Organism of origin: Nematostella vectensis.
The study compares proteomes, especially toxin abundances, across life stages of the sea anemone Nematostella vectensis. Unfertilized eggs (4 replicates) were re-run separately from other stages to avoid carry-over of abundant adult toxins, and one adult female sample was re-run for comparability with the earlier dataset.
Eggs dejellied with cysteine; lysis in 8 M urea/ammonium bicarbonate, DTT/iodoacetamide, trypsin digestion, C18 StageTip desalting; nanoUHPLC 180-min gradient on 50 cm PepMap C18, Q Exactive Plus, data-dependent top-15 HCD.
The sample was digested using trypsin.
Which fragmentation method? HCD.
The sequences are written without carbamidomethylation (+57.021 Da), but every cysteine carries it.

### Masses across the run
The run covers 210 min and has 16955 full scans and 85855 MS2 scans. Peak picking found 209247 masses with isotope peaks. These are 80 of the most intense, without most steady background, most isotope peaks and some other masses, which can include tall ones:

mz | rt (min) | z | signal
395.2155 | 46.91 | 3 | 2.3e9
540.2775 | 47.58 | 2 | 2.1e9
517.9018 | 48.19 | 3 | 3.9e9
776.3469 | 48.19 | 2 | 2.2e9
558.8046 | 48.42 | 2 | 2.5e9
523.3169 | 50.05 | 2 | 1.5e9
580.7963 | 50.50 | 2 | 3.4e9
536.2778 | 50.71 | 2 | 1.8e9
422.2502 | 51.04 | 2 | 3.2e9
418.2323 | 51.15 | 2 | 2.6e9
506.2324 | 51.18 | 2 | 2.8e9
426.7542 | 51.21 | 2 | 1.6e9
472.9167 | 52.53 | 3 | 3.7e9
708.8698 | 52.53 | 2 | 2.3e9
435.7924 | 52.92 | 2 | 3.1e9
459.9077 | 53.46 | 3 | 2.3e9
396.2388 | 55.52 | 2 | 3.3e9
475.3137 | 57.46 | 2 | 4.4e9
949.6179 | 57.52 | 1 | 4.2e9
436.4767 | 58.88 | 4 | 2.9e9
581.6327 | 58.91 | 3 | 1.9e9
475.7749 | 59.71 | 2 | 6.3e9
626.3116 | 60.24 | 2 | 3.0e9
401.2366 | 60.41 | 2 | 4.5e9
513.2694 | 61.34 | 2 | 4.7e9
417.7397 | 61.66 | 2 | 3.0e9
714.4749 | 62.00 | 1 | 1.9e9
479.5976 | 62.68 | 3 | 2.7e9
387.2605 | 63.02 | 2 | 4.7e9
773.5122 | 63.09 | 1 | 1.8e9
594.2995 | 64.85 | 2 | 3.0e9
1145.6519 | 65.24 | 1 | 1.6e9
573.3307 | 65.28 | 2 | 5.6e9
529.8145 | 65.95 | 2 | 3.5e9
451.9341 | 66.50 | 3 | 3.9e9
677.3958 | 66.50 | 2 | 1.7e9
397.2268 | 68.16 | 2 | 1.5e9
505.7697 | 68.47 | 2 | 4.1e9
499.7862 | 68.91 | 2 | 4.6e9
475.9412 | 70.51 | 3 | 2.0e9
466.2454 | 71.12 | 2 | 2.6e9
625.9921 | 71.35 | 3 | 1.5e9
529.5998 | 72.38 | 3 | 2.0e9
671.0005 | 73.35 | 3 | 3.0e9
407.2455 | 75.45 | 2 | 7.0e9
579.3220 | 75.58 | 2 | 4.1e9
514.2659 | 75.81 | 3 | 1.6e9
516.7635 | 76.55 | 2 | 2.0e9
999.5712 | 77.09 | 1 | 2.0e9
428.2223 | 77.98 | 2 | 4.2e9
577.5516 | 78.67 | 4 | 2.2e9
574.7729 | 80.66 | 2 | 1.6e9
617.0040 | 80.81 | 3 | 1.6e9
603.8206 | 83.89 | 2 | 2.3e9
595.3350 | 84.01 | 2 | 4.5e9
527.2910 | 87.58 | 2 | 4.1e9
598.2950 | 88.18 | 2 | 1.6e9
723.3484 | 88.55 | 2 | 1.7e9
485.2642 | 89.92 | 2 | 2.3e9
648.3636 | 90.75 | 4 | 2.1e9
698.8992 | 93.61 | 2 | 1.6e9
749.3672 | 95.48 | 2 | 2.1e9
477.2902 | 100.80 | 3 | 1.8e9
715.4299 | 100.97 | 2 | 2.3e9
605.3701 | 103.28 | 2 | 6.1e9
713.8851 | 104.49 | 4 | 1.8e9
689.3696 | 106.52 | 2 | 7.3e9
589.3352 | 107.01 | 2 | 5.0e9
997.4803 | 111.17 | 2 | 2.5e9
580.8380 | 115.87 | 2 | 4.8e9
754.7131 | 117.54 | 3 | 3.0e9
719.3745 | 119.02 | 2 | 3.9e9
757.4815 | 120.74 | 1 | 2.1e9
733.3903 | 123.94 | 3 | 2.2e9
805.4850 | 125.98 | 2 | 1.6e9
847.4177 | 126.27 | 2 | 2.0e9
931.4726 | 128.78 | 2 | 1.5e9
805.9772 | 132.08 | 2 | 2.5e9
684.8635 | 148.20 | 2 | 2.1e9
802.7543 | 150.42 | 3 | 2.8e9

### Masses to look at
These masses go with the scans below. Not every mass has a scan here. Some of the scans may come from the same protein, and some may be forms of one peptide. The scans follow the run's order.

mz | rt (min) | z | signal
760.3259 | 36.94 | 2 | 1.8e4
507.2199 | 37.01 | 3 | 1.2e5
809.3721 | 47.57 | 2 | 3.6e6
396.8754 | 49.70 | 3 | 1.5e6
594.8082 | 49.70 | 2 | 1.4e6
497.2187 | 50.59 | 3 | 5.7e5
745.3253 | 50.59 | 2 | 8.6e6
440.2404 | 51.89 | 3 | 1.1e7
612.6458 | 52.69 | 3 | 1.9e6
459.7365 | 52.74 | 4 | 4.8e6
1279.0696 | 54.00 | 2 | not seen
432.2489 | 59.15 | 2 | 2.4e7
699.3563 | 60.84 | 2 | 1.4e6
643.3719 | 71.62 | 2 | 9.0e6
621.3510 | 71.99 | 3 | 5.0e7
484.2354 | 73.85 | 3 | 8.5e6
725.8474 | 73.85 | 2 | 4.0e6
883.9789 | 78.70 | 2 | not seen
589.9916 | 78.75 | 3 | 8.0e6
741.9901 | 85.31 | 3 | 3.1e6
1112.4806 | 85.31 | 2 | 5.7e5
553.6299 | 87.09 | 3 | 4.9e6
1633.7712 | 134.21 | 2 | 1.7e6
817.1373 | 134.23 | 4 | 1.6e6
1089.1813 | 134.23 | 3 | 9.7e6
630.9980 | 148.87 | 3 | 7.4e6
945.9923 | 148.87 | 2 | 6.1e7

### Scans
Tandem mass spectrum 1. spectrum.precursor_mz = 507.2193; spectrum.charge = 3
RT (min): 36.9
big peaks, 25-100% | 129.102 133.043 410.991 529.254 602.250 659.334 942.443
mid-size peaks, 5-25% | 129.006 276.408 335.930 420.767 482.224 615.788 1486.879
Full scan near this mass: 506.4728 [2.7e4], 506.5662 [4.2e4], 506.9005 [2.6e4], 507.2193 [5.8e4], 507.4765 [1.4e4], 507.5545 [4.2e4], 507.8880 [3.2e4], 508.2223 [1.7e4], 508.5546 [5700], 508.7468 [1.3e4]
Annotated peaks: 529.254 is y(4), 942.443 is y(8), 615.788 is y(10)(2+), 133.043 is a(1)
Best hit: CECKPQTSPCPR 90%

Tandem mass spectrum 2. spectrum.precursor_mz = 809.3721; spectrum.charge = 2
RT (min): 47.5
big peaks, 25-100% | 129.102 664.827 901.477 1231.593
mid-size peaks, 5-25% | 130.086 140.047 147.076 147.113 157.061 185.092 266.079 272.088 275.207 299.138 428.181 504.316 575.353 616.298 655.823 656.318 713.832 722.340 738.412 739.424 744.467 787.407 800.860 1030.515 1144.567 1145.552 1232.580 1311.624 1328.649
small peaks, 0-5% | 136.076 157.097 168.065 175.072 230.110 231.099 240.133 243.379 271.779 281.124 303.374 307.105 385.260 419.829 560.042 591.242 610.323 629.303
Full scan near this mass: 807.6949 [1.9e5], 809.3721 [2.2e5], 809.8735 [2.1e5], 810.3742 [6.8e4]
Annotated peaks: 147.113 is y(1), 275.207 is y(2), 504.316 is y(4), 575.353 is y(5), 738.412 is y(6), 901.477 is y(7), 1030.515 is y(8), 1144.567 is y(9), 1231.593 is y(10), 616.298 is y(10)(2+), 1328.649 is y(11), 664.827 is y(11)(2+), 722.340 is y(12)(2+), 175.072 is b(2), 129.102 is y(1)-18, 130.086 is y(1)-17, 1311.624 is y(11)-17, 655.823 is y(11)-18(2+), 656.318 is y(11)-17(2+), 713.832 is y(12)-17(2+), 157.061 is b(2)-18, 272.088 is b(3)-18, 147.076 is a(2), 800.860 is prec-17(2+), 157.097 is int PS-28, 185.092 is int PS, 591.242 is int PSNEY, 136.076 is immonium Y
Best hit: SSDPSNEYYATQKK 99%

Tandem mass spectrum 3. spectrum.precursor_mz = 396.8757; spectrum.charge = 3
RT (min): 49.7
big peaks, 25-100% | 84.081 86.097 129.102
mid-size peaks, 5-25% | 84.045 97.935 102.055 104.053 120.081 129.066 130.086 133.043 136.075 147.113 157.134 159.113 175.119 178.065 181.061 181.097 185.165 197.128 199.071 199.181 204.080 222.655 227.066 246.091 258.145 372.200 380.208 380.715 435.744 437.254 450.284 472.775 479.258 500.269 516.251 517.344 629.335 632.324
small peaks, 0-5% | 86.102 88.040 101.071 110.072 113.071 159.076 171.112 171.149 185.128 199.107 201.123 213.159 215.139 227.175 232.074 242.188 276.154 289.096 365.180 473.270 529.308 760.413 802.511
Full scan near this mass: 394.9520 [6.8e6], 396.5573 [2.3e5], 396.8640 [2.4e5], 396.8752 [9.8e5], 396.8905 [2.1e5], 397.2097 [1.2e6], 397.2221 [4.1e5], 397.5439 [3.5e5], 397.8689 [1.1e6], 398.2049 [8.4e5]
Annotated peaks: 147.113 is y(1), 276.154 is y(2), 632.324 is y(5), 760.413 is y(6), 380.715 is y(6)(2+), 437.254 is y(7)(2+), 472.775 is y(8)(2+), 129.102 is y(1)-18, 130.086 is y(1)-17, 258.145 is y(2)-18, 500.269 is y(4)-17, 372.200 is y(6)-17(2+), 227.066 is b(2)-18, 102.055 is a(1), 84.045 is immonium E-18, 84.081 is immonium K-17, 86.097 is immonium L/I, 88.040 is immonium D, 101.071 is immonium Q
Best hit: EDALKDQIEK 99%

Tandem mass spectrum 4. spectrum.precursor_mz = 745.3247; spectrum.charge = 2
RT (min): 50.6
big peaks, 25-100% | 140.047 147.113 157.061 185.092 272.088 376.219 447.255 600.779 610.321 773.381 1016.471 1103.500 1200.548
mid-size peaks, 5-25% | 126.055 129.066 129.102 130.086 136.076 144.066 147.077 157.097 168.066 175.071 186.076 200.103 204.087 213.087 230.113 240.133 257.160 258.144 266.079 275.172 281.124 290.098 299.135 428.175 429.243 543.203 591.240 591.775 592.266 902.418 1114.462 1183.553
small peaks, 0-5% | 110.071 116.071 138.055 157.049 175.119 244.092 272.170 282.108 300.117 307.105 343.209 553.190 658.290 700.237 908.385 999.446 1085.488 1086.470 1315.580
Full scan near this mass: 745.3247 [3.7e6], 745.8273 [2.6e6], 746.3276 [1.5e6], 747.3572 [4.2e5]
Compared with scan 2, this peptide measures about 128.09 Da lighter. Shared peaks include scan 2's b(2) and y(1). Moved by the same mass: scan 2's y(4) to 376.219 (y(3) here), y(5) to 447.255 (y(4) here), y(6) to 610.321 (y(5) here), y(7) to 773.381 (y(6) here), y(8) to 902.418 (y(7) here).
Annotated peaks: 147.113 is y(1), 275.172 is y(2), 376.219 is y(3), 447.255 is y(4), 610.321 is y(5), 773.381 is y(6), 902.418 is y(7), 1016.471 is y(8), 1103.500 is y(9), 1200.548 is y(10), 600.779 is y(10)(2+), 1315.580 is y(11), 658.290 is y(11)(2+), 175.071 is b(2), 290.098 is b(3), 129.102 is y(1)-18, 130.086 is y(1)-17, 257.160 is y(2)-18, 258.144 is y(2)-17, 429.243 is y(4)-18, 999.446 is y(8)-17, 1085.488 is y(9)-18, 1086.470 is y(9)-17, 591.775 is y(10)-18(2+), 592.266 is y(10)-17(2+), 157.061 is b(2)-18, 272.088 is b(3)-18, 700.237 is b(7)-17, 147.077 is a(2), 157.097 is int PS-28, 185.092 is int PS, 213.087 is int DP, 230.113 is int TQ, 244.092 is int NE, 281.124 is int PSN-18, 282.108 is int SDP-18, 299.135 is int PSN, 300.117 is int SDP, 428.175 is int PSNE, 591.240 is int PSNEY, 136.076 is immonium Y
Best hit: SSDPSNEYYATQK 99%

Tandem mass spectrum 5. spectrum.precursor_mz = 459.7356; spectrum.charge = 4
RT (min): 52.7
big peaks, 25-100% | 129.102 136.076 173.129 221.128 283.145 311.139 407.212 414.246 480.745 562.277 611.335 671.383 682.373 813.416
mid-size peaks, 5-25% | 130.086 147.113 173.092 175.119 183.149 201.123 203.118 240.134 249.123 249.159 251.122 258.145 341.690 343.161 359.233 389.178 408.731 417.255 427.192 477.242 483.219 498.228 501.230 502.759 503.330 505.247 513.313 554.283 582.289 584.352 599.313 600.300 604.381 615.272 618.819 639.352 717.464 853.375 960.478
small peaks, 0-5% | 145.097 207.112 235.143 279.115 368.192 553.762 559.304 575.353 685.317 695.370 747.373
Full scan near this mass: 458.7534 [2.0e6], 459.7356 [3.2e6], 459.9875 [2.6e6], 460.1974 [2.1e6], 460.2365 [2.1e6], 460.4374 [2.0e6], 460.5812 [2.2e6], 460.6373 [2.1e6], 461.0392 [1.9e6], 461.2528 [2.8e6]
Annotated peaks: 147.113 is y(1), 417.255 is y(3), 611.335 is y(5), 682.373 is y(6), 341.690 is y(6)(2+), 813.416 is y(7), 407.212 is y(7)(2+), 960.478 is y(8), 480.745 is y(8)(2+), 562.277 is y(9)(2+), 618.819 is y(10)(2+), 258.145 is b(2), 501.230 is b(4), 251.122 is b(4)(2+), 600.300 is b(5), 129.102 is y(1)-18, 130.086 is y(1)-17, 553.762 is y(9)-17(2+), 240.134 is b(2)-18, 368.192 is b(3)-18, 483.219 is b(4)-18, 582.289 is b(5)-18, 695.370 is b(6)-18, 279.115 is int FM, 283.145 is int YF-28, 311.139 is int YF, 343.161 is int QDV, 136.076 is immonium Y
Best hit: EKQDVIYFMAGHNRK 99%

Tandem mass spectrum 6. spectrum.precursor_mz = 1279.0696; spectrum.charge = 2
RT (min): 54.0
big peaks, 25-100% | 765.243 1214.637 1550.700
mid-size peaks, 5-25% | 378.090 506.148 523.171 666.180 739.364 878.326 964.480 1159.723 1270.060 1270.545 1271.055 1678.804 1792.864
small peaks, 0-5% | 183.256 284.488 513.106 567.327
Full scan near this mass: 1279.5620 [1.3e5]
Annotated peaks: 739.364 is y(6), 964.480 is y(8), 1550.700 is y(13), 1678.804 is y(14), 378.090 is b(3), 506.148 is b(4), 666.180 is b(5), 765.243 is b(6), 878.326 is b(7), 1270.060 is prec-17(2+)
Best hit: CGCQCVIKPSQCNPQTQTFSR at M+1 90%

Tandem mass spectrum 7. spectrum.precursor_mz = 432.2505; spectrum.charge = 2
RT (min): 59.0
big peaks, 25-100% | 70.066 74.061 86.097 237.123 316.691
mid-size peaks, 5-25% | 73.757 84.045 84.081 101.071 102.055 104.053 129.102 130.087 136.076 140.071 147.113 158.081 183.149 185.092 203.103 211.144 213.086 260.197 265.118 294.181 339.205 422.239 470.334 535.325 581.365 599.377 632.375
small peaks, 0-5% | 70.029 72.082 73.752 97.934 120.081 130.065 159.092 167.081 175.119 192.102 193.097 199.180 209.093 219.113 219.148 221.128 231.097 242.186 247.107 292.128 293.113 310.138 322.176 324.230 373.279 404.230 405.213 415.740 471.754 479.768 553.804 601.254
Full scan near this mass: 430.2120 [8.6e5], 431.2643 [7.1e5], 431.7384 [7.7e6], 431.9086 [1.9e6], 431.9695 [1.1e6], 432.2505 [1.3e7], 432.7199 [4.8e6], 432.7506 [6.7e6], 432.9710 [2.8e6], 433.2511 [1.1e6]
Annotated peaks: 147.113 is y(1), 260.197 is y(2), 373.279 is y(3), 470.334 is y(4), 599.377 is y(5), 265.118 is b(2), 129.102 is y(1)-18, 130.087 is y(1)-17, 242.186 is y(2)-18, 581.365 is y(5)-18, 247.107 is b(2)-18, 74.061 is a(1), 237.123 is a(2), 183.149 is int PL-28, 211.144 is int PL, 293.113 is int YE, 324.230 is int PLL, 70.066 is immonium P, 84.045 is immonium E-18, 84.081 is immonium K-17, 86.097 is immonium L/I, 102.055 is immonium E, 136.076 is immonium Y
Best hit: TYEPLLK 90%

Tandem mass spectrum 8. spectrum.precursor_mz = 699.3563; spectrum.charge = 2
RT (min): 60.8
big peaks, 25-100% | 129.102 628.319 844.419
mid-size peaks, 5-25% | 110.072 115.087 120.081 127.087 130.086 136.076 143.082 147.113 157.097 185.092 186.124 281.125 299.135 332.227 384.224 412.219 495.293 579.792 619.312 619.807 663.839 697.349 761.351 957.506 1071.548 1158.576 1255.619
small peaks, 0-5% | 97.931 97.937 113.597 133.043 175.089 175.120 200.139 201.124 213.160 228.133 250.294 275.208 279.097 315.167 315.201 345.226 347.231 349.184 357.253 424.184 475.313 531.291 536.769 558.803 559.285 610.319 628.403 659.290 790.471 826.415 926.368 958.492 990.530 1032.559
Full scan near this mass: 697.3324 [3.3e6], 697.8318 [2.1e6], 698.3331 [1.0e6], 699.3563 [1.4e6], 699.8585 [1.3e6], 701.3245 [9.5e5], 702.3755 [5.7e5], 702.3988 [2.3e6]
Annotated peaks: 147.113 is y(1), 275.208 is y(2), 332.227 is y(3), 495.293 is y(4), 610.319 is y(5), 697.349 is y(6), 349.184 is y(6)(2+), 844.419 is y(7), 957.506 is y(8), 1071.548 is y(9), 1158.576 is y(10), 579.792 is y(10)(2+), 1255.619 is y(11), 628.319 is y(11)(2+), 663.839 is y(12)(2+), 143.082 is b(2), 129.102 is y(1)-18, 130.086 is y(1)-17, 315.201 is y(3)-17, 826.415 is y(7)-18, 619.312 is y(11)-18(2+), 619.807 is y(11)-17(2+), 424.184 is b(5)-17, 115.087 is a(2), 157.097 is int PS-28, 185.092 is int PS, 186.124 is int GK, 200.139 is int NL-28, 228.133 is int NL, 279.097 is int DY, 281.125 is int PSN-18, 299.135 is int PSN, 315.167 is int SNL, 412.219 is int PSNL, 559.285 is int PSNLF, 120.081 is immonium F, 136.076 is immonium Y
Best hit: AAPSNLFSDYGKK 99%

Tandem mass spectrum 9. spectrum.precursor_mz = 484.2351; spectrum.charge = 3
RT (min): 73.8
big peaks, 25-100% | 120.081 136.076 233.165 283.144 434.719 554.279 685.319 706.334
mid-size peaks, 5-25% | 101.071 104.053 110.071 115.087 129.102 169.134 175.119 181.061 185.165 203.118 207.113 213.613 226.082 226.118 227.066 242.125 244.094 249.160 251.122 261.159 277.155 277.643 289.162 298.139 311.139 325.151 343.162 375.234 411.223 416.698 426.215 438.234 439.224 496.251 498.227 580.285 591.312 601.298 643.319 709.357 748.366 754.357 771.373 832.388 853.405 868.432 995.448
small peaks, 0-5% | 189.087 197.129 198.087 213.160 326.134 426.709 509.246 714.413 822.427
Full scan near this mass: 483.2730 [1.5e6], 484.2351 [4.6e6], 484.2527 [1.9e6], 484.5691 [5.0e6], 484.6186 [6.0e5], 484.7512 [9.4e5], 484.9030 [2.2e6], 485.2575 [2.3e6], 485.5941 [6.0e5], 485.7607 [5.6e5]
Annotated peaks: 175.119 is y(1), 289.162 is y(2), 426.215 is y(3), 213.613 is y(3)(2+), 242.125 is y(4)(2+), 554.279 is y(5), 277.643 is y(5)(2+), 685.319 is y(6), 832.388 is y(7), 416.698 is y(7)(2+), 995.448 is y(8), 498.227 is y(8)(2+), 244.094 is b(2), 343.162 is b(3), 226.082 is b(2)-18, 227.066 is b(2)-17, 325.151 is b(3)-18, 326.134 is b(3)-17, 438.234 is b(4)-18, 439.224 is b(4)-17, 601.298 is b(5)-18, 748.366 is b(6)-18, 101.071 is a(1), 185.165 is int VI-28, 213.160 is int VI, 249.160 is int IY-28, 277.155 is int IY, 283.144 is int YF-28, 311.139 is int YF, 104.053 is immonium M, 110.071 is immonium H, 120.081 is immonium F, 136.076 is immonium Y
Best hit: QDVIYFMAGHNR 99%

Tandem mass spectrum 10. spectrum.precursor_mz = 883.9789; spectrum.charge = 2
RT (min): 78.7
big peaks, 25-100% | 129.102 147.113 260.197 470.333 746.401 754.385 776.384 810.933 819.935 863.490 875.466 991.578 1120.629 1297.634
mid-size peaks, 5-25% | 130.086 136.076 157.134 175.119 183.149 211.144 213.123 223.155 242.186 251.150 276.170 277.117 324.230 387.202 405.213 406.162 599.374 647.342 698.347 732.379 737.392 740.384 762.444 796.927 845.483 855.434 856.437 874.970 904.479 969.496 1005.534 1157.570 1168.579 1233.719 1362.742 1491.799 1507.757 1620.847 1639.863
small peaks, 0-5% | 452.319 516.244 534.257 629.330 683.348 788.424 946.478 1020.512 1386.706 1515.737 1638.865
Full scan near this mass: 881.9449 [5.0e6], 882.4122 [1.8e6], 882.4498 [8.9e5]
Compared with scan 7, the neutral mass is about 903.46 Da heavier. Shared peaks include that scan's y(1), y(2), y(4) and y(5). Shifted by that mass: that scan's b(2) to 1168.579 (b(9) here).
Annotated peaks: 147.113 is y(1), 260.197 is y(2), 470.333 is y(4), 599.374 is y(5), 762.444 is y(6), 863.490 is y(7), 991.578 is y(8), 1120.629 is y(9), 1233.719 is y(10), 1362.742 is y(11), 1491.799 is y(12), 746.401 is y(12)(2+), 1638.865 is y(13), 819.935 is y(13)(2+), 276.170 is b(2), 405.213 is b(3), 534.257 is b(4), 647.342 is b(5), 776.384 is b(6), 904.479 is b(7), 1005.534 is b(8), 1168.579 is b(9), 1297.634 is b(10), 1507.757 is b(12), 754.385 is b(12)(2+), 1620.847 is b(13), 810.933 is b(13)(2+), 129.102 is y(1)-18, 130.086 is y(1)-17, 242.186 is y(2)-18, 845.483 is y(7)-18, 737.392 is y(12)-18(2+), 387.202 is b(3)-18, 516.244 is b(4)-18, 629.330 is b(5)-18, 874.970 is prec-18(2+), 875.466 is prec-17(2+), 183.149 is int PL-28, 211.144 is int PL, 277.117 is int FE, 324.230 is int PLL, 406.162 is int FEE, 136.076 is immonium Y, 1639.863 is y(13)+i
Best hit: KFEELEKTYEPLLK 99%

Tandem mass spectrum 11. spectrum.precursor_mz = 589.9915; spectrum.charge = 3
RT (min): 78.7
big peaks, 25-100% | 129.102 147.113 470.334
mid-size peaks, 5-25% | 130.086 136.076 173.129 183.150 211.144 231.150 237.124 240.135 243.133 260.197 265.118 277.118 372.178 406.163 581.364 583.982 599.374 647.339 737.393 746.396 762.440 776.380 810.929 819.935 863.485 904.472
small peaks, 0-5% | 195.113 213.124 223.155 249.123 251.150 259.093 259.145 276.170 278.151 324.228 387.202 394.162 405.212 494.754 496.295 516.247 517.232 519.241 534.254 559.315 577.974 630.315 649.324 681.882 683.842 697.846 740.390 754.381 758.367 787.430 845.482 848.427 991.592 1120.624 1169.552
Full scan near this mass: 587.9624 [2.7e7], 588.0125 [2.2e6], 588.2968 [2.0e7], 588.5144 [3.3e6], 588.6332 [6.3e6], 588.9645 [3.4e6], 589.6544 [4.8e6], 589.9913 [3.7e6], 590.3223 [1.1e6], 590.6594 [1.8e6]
Annotated peaks: 147.113 is y(1), 260.197 is y(2), 470.334 is y(4), 599.374 is y(5), 762.440 is y(6), 863.485 is y(7), 496.295 is y(8)(2+), 1120.624 is y(9), 681.882 is y(11)(2+), 746.396 is y(12)(2+), 819.935 is y(13)(2+), 276.170 is b(2), 405.212 is b(3), 534.254 is b(4), 647.339 is b(5), 776.380 is b(6), 904.472 is b(7), 649.324 is b(10)(2+), 697.846 is b(11)(2+), 754.381 is b(12)(2+), 810.929 is b(13)(2+), 129.102 is y(1)-18, 130.086 is y(1)-17, 581.364 is y(5)-18, 845.482 is y(7)-18, 737.393 is y(12)-18(2+), 259.145 is b(2)-17, 387.202 is b(3)-18, 516.247 is b(4)-18, 517.232 is b(4)-17, 630.315 is b(5)-17, 758.367 is b(6)-18, 494.754 is b(8)-17(2+), 583.982 is prec-17(3+), 183.150 is int PL-28, 211.144 is int PL, 237.124 is int TY-28, 243.133 is int EL, 249.123 is int FE-28, 259.093 is int EE, 265.118 is int TY, 277.118 is int FE, 324.228 is int PLL, 372.178 is int EEL, 394.162 is int TYE, 406.163 is int FEE, 519.241 is int FEEL, 136.076 is immonium Y
Best hit: KFEELEKTYEPLLK at M+1 99%

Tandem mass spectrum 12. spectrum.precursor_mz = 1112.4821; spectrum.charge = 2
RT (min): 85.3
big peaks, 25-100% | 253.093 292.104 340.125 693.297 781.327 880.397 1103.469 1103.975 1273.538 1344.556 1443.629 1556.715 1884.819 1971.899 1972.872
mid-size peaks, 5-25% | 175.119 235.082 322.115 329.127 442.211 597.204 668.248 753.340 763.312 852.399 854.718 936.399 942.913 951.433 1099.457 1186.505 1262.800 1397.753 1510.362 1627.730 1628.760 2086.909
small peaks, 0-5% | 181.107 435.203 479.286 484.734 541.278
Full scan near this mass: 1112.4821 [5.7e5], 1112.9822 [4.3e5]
Annotated peaks: 175.119 is y(1), 435.203 is y(3), 693.297 is y(6), 936.399 is y(8), 1099.457 is y(9), 1186.505 is y(10), 1273.538 is y(11), 1344.556 is y(12), 1443.629 is y(13), 1556.715 is y(14), 1627.730 is y(15), 1884.819 is y(17), 942.913 is y(17)(2+), 1971.899 is y(18), 2086.909 is y(19), 253.093 is b(2), 340.125 is b(3), 597.204 is b(5), 668.248 is b(6), 781.327 is b(7), 880.397 is b(8), 951.433 is b(9), 235.082 is b(2)-18, 322.115 is b(3)-18, 763.312 is b(7)-18, 852.399 is a(8), 1103.469 is prec-18(2+), 1103.975 is prec-17(2+), 329.127 is int PCA, 442.211 is int PCAL, 541.278 is int PCALV
Best hit: HDSPCALVASSYGWSGNMER 99%

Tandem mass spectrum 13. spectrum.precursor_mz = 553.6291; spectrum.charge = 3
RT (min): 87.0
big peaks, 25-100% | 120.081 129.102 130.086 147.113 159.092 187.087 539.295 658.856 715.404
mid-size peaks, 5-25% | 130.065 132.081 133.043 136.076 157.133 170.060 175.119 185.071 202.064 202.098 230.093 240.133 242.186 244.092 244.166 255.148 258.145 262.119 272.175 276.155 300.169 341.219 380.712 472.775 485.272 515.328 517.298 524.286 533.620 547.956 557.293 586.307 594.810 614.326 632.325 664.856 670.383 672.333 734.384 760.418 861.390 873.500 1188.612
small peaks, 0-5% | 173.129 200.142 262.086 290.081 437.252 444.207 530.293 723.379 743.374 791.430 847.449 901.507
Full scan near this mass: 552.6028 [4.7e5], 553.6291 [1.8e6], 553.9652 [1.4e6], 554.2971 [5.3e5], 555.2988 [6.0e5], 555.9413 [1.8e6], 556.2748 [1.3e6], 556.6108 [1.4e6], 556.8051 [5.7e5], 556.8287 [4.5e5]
Relative to scan 3, this peptide measures about 470.26 Da heavier. The peaks in common include scan 3's y(1), y(2), y(5), y(6), y(6)(2+), y(7)(2+) and y(8)(2+).
Annotated peaks: 147.113 is y(1), 276.155 is y(2), 517.298 is y(4), 632.325 is y(5), 760.418 is y(6), 380.712 is y(6)(2+), 873.500 is y(7), 437.252 is y(7)(2+), 472.775 is y(8)(2+), 530.293 is y(9)(2+), 1188.612 is y(10), 594.810 is y(10)(2+), 658.856 is y(11)(2+), 715.404 is y(12)(2+), 230.093 is b(1), 129.102 is y(1)-18, 130.086 is y(1)-17, 258.145 is y(2)-18, 202.098 is a(1), 547.956 is prec-17(3+), 242.186 is int LK, 244.092 is int DQ, 444.207 is int KEDA, 485.272 is int LKDQ, 159.092 is immonium W
Best hit: (carb)-WLKEDALKDQIEK 85%

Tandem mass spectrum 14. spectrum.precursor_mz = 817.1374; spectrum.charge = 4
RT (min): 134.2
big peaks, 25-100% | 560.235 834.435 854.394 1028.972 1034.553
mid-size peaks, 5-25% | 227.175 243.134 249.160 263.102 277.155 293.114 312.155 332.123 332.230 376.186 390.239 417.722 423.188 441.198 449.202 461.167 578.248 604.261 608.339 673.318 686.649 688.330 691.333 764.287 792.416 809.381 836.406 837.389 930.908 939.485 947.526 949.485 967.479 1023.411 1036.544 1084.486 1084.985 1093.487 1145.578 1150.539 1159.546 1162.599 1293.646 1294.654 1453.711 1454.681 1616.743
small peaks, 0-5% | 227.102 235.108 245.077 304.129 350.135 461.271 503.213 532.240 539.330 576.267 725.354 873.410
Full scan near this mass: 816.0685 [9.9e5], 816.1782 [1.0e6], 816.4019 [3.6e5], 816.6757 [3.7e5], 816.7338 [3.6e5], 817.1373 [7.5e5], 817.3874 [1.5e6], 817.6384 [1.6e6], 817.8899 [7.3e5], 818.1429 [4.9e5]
Annotated peaks: 332.230 is y(3), 461.271 is y(4), 608.339 is y(5), 834.435 is y(7), 417.722 is y(7)(2+), 947.526 is y(8), 1034.553 is y(9), 1162.599 is y(10), 1293.646 is y(11), 1616.743 is y(13), 873.410 is y(14)(2+), 930.908 is y(15)(2+), 1028.972 is y(17)(2+), 1093.487 is y(18)(2+), 350.135 is b(3), 578.248 is b(5), 691.333 is b(6), 854.394 is b(7), 967.479 is b(8), 1145.578 is y(10)-17, 1084.486 is y(18)-18(2+), 1084.985 is y(18)-17(2+), 332.123 is b(3)-18, 461.167 is b(4)-18, 560.235 is b(5)-18, 673.318 is b(6)-18, 939.485 is a(8), 227.102 is int EP, 227.175 is int LI, 243.134 is int IE, 245.077 is int DE, 249.160 is int LY-28, 277.155 is int LY, 293.114 is int YE, 312.155 is int PVD, 390.239 is int LYL, 441.198 is int EPVD, 449.202 is int GYEV, 503.213 is int PEFE, 604.261 is int PVDEY, 688.330 is int PEFEGK, 1294.654 is y(11)+i
Best hit: EGYEVLYLIEPVDEYCMQSLPEFEGKK 99%

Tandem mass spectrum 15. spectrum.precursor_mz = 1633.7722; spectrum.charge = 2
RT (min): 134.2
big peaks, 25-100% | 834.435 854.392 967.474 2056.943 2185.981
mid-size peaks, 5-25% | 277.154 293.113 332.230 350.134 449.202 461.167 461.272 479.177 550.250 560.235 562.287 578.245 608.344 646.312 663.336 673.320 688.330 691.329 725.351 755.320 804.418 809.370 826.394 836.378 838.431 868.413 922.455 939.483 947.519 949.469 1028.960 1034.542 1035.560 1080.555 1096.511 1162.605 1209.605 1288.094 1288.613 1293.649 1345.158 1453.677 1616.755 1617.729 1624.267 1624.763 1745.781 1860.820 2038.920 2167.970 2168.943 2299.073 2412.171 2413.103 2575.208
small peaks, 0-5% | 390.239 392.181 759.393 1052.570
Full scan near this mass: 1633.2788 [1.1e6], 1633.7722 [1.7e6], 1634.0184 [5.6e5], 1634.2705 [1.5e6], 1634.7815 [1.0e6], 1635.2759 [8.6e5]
Annotated peaks: 332.230 is y(3), 461.272 is y(4), 608.344 is y(5), 834.435 is y(7), 947.519 is y(8), 1034.542 is y(9), 1162.605 is y(10), 1293.649 is y(11), 1453.677 is y(12), 1616.755 is y(13), 1745.781 is y(14), 1860.820 is y(15), 2056.943 is y(17), 1028.960 is y(17)(2+), 2185.981 is y(18), 2299.073 is y(19), 2412.171 is y(20), 2575.208 is y(21), 1288.094 is y(21)(2+), 350.134 is b(3), 479.177 is b(4), 578.245 is b(5), 691.329 is b(6), 854.392 is b(7), 967.474 is b(8), 1080.555 is b(9), 1209.605 is b(10), 2038.920 is y(17)-18, 2167.970 is y(18)-18, 2168.943 is y(18)-17, 461.167 is b(4)-18, 560.235 is b(5)-18, 673.320 is b(6)-18, 836.378 is b(7)-18, 949.469 is b(8)-18, 550.250 is a(5), 663.336 is a(6), 826.394 is a(7), 939.483 is a(8), 1052.570 is a(9), 1624.267 is prec-18(2+), 1624.763 is prec-17(2+), 277.154 is int LY, 293.113 is int YE, 390.239 is int LYL, 392.181 is int YEV, 449.202 is int GYEV, 688.330 is int PEFEGK
Best hit: EGYEVLYLIEPVDEYCMQSLPEFEGKK at M+1 99%

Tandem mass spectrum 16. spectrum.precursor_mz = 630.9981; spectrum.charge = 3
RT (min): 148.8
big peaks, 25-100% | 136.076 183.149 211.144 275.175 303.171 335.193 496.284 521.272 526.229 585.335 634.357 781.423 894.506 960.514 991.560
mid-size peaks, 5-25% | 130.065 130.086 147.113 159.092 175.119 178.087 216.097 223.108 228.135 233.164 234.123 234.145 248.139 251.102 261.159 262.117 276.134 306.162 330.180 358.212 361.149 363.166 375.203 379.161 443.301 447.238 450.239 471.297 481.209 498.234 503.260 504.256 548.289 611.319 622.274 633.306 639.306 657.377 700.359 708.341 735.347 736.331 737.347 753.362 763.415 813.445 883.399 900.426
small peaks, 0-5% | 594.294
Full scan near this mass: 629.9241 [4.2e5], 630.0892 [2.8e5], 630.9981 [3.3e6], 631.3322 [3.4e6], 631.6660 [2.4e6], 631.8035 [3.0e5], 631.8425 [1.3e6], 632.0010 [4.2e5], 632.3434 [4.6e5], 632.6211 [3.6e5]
Annotated peaks: 147.113 is y(1), 234.145 is y(2), 335.193 is y(3), 521.272 is y(4), 634.357 is y(5), 781.423 is y(6), 894.506 is y(7), 991.560 is y(8), 496.284 is y(8)(2+), 251.102 is b(2), 379.161 is b(3), 526.229 is b(4), 753.362 is b(6), 900.426 is b(7), 130.086 is y(1)-17, 503.260 is y(4)-18, 763.415 is y(6)-18, 361.149 is b(3)-18, 735.347 is b(6)-18, 736.331 is b(6)-17, 883.399 is b(7)-17, 223.108 is a(2), 498.234 is a(4), 183.149 is int PI-28, 211.144 is int PI, 216.097 is int SQ, 228.135 is int IN, 233.164 is int FI-28, 234.123 is int NF-28, 248.139 is int QF-28, 261.159 is int FI, 262.117 is int NF, 276.134 is int QF, 358.212 is int FPI, 363.166 is int SQF, 375.203 is int FIN, 447.238 is int FLW, 471.297 is int PIFL, 548.289 is int FLWT, 657.377 is int PIFLW, 136.076 is immonium Y
Best hit: YSQFINFPIFLWTSK 99%

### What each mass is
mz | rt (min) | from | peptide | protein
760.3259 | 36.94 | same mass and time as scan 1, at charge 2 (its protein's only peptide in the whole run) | CECKPQTSPCPR | Platelet-derived growth factor (PDGF) family profile domain-containing protein (A7RN76) (rests on one peptide)
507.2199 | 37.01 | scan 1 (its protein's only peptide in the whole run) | CECKPQTSPCPR | Platelet-derived growth factor (PDGF) family profile domain-containing protein (A7RN76) (rests on one peptide)
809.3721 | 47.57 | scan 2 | SSDPSNEYYATQKK | Histidine kinase/HSP90-like ATPase domain-containing protein (A7RT97)
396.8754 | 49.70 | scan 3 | EDALKDQIEK | Histidine kinase/HSP90-like ATPase domain-containing protein (A7RT97)
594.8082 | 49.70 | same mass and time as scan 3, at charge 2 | EDALKDQIEK | Histidine kinase/HSP90-like ATPase domain-containing protein (A7RT97)
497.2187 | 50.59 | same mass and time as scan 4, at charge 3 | SSDPSNEYYATQK | Histidine kinase/HSP90-like ATPase domain-containing protein (A7RT97)
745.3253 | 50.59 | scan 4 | SSDPSNEYYATQK | Histidine kinase/HSP90-like ATPase domain-containing protein (A7RT97)
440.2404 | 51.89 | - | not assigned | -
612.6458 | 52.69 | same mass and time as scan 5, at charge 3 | EKQDVIYFMAGHNRK | Histidine kinase/HSP90-like ATPase domain-containing protein (A7RT97)
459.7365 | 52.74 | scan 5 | EKQDVIYFMAGHNRK | Histidine kinase/HSP90-like ATPase domain-containing protein (A7RT97)
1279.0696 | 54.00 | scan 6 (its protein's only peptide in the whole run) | CGCQCVIKPSQCNPQTQTFSR at M+1 | Platelet-derived growth factor (PDGF) family profile domain-containing protein (A7RN76) (rests on one peptide)
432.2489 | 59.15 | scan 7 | TYEPLLK | Histidine kinase/HSP90-like ATPase domain-containing protein (A7RT97)
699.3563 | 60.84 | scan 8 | AAPSNLFSDYGKK | Histidine kinase/HSP90-like ATPase domain-containing protein (A7RT97)
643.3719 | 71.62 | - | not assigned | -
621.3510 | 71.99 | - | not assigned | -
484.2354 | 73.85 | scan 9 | QDVIYFMAGHNR | Histidine kinase/HSP90-like ATPase domain-containing protein (A7RT97)
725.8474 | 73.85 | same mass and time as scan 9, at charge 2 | QDVIYFMAGHNR | Histidine kinase/HSP90-like ATPase domain-containing protein (A7RT97)
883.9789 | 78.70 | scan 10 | KFEELEKTYEPLLK | Histidine kinase/HSP90-like ATPase domain-containing protein (A7RT97)
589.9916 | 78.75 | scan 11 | KFEELEKTYEPLLK at M+1 | Histidine kinase/HSP90-like ATPase domain-containing protein (A7RT97)
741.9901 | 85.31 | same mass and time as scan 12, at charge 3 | HDSPCALVASSYGWSGNMER | Histidine kinase/HSP90-like ATPase domain-containing protein (A7RT97)
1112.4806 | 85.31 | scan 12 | HDSPCALVASSYGWSGNMER | Histidine kinase/HSP90-like ATPase domain-containing protein (A7RT97)
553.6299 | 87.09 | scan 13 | (carb)-WLKEDALKDQIEK | Histidine kinase/HSP90-like ATPase domain-containing protein (A7RT97)
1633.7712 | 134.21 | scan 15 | EGYEVLYLIEPVDEYCMQSLPEFEGKK at M+1 | Histidine kinase/HSP90-like ATPase domain-containing protein (A7RT97)
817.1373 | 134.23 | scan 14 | EGYEVLYLIEPVDEYCMQSLPEFEGKK | Histidine kinase/HSP90-like ATPase domain-containing protein (A7RT97)
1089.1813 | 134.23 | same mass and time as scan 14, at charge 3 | EGYEVLYLIEPVDEYCMQSLPEFEGKK | Histidine kinase/HSP90-like ATPase domain-containing protein (A7RT97)
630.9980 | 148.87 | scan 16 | YSQFINFPIFLWTSK | Histidine kinase/HSP90-like ATPase domain-containing protein (A7RT97)
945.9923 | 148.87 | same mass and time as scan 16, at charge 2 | YSQFINFPIFLWTSK | Histidine kinase/HSP90-like ATPase domain-containing protein (A7RT97)

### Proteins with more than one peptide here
- Scans 1 and 6: 2 peptides of Platelet-derived growth factor (PDGF) family profile domain-containing protein (NEMVEDRAFT_v1g239536, A7RN76). These scans cover residues 216-236 and 241-252 of its 337 residues.
- Scans 2, 3, 4, 5, 7, 8, 9, 10, 11, 12, 13, 14, 15 and 16: 12 peptides of Histidine kinase/HSP90-like ATPase domain-containing protein (NEMVEDRAFT_v1g181671, A7RT97). These scans cover residues 273-287, 409-421, 549-563, 577-603, 624-650, 658-677 and 687-700 of its 847 residues.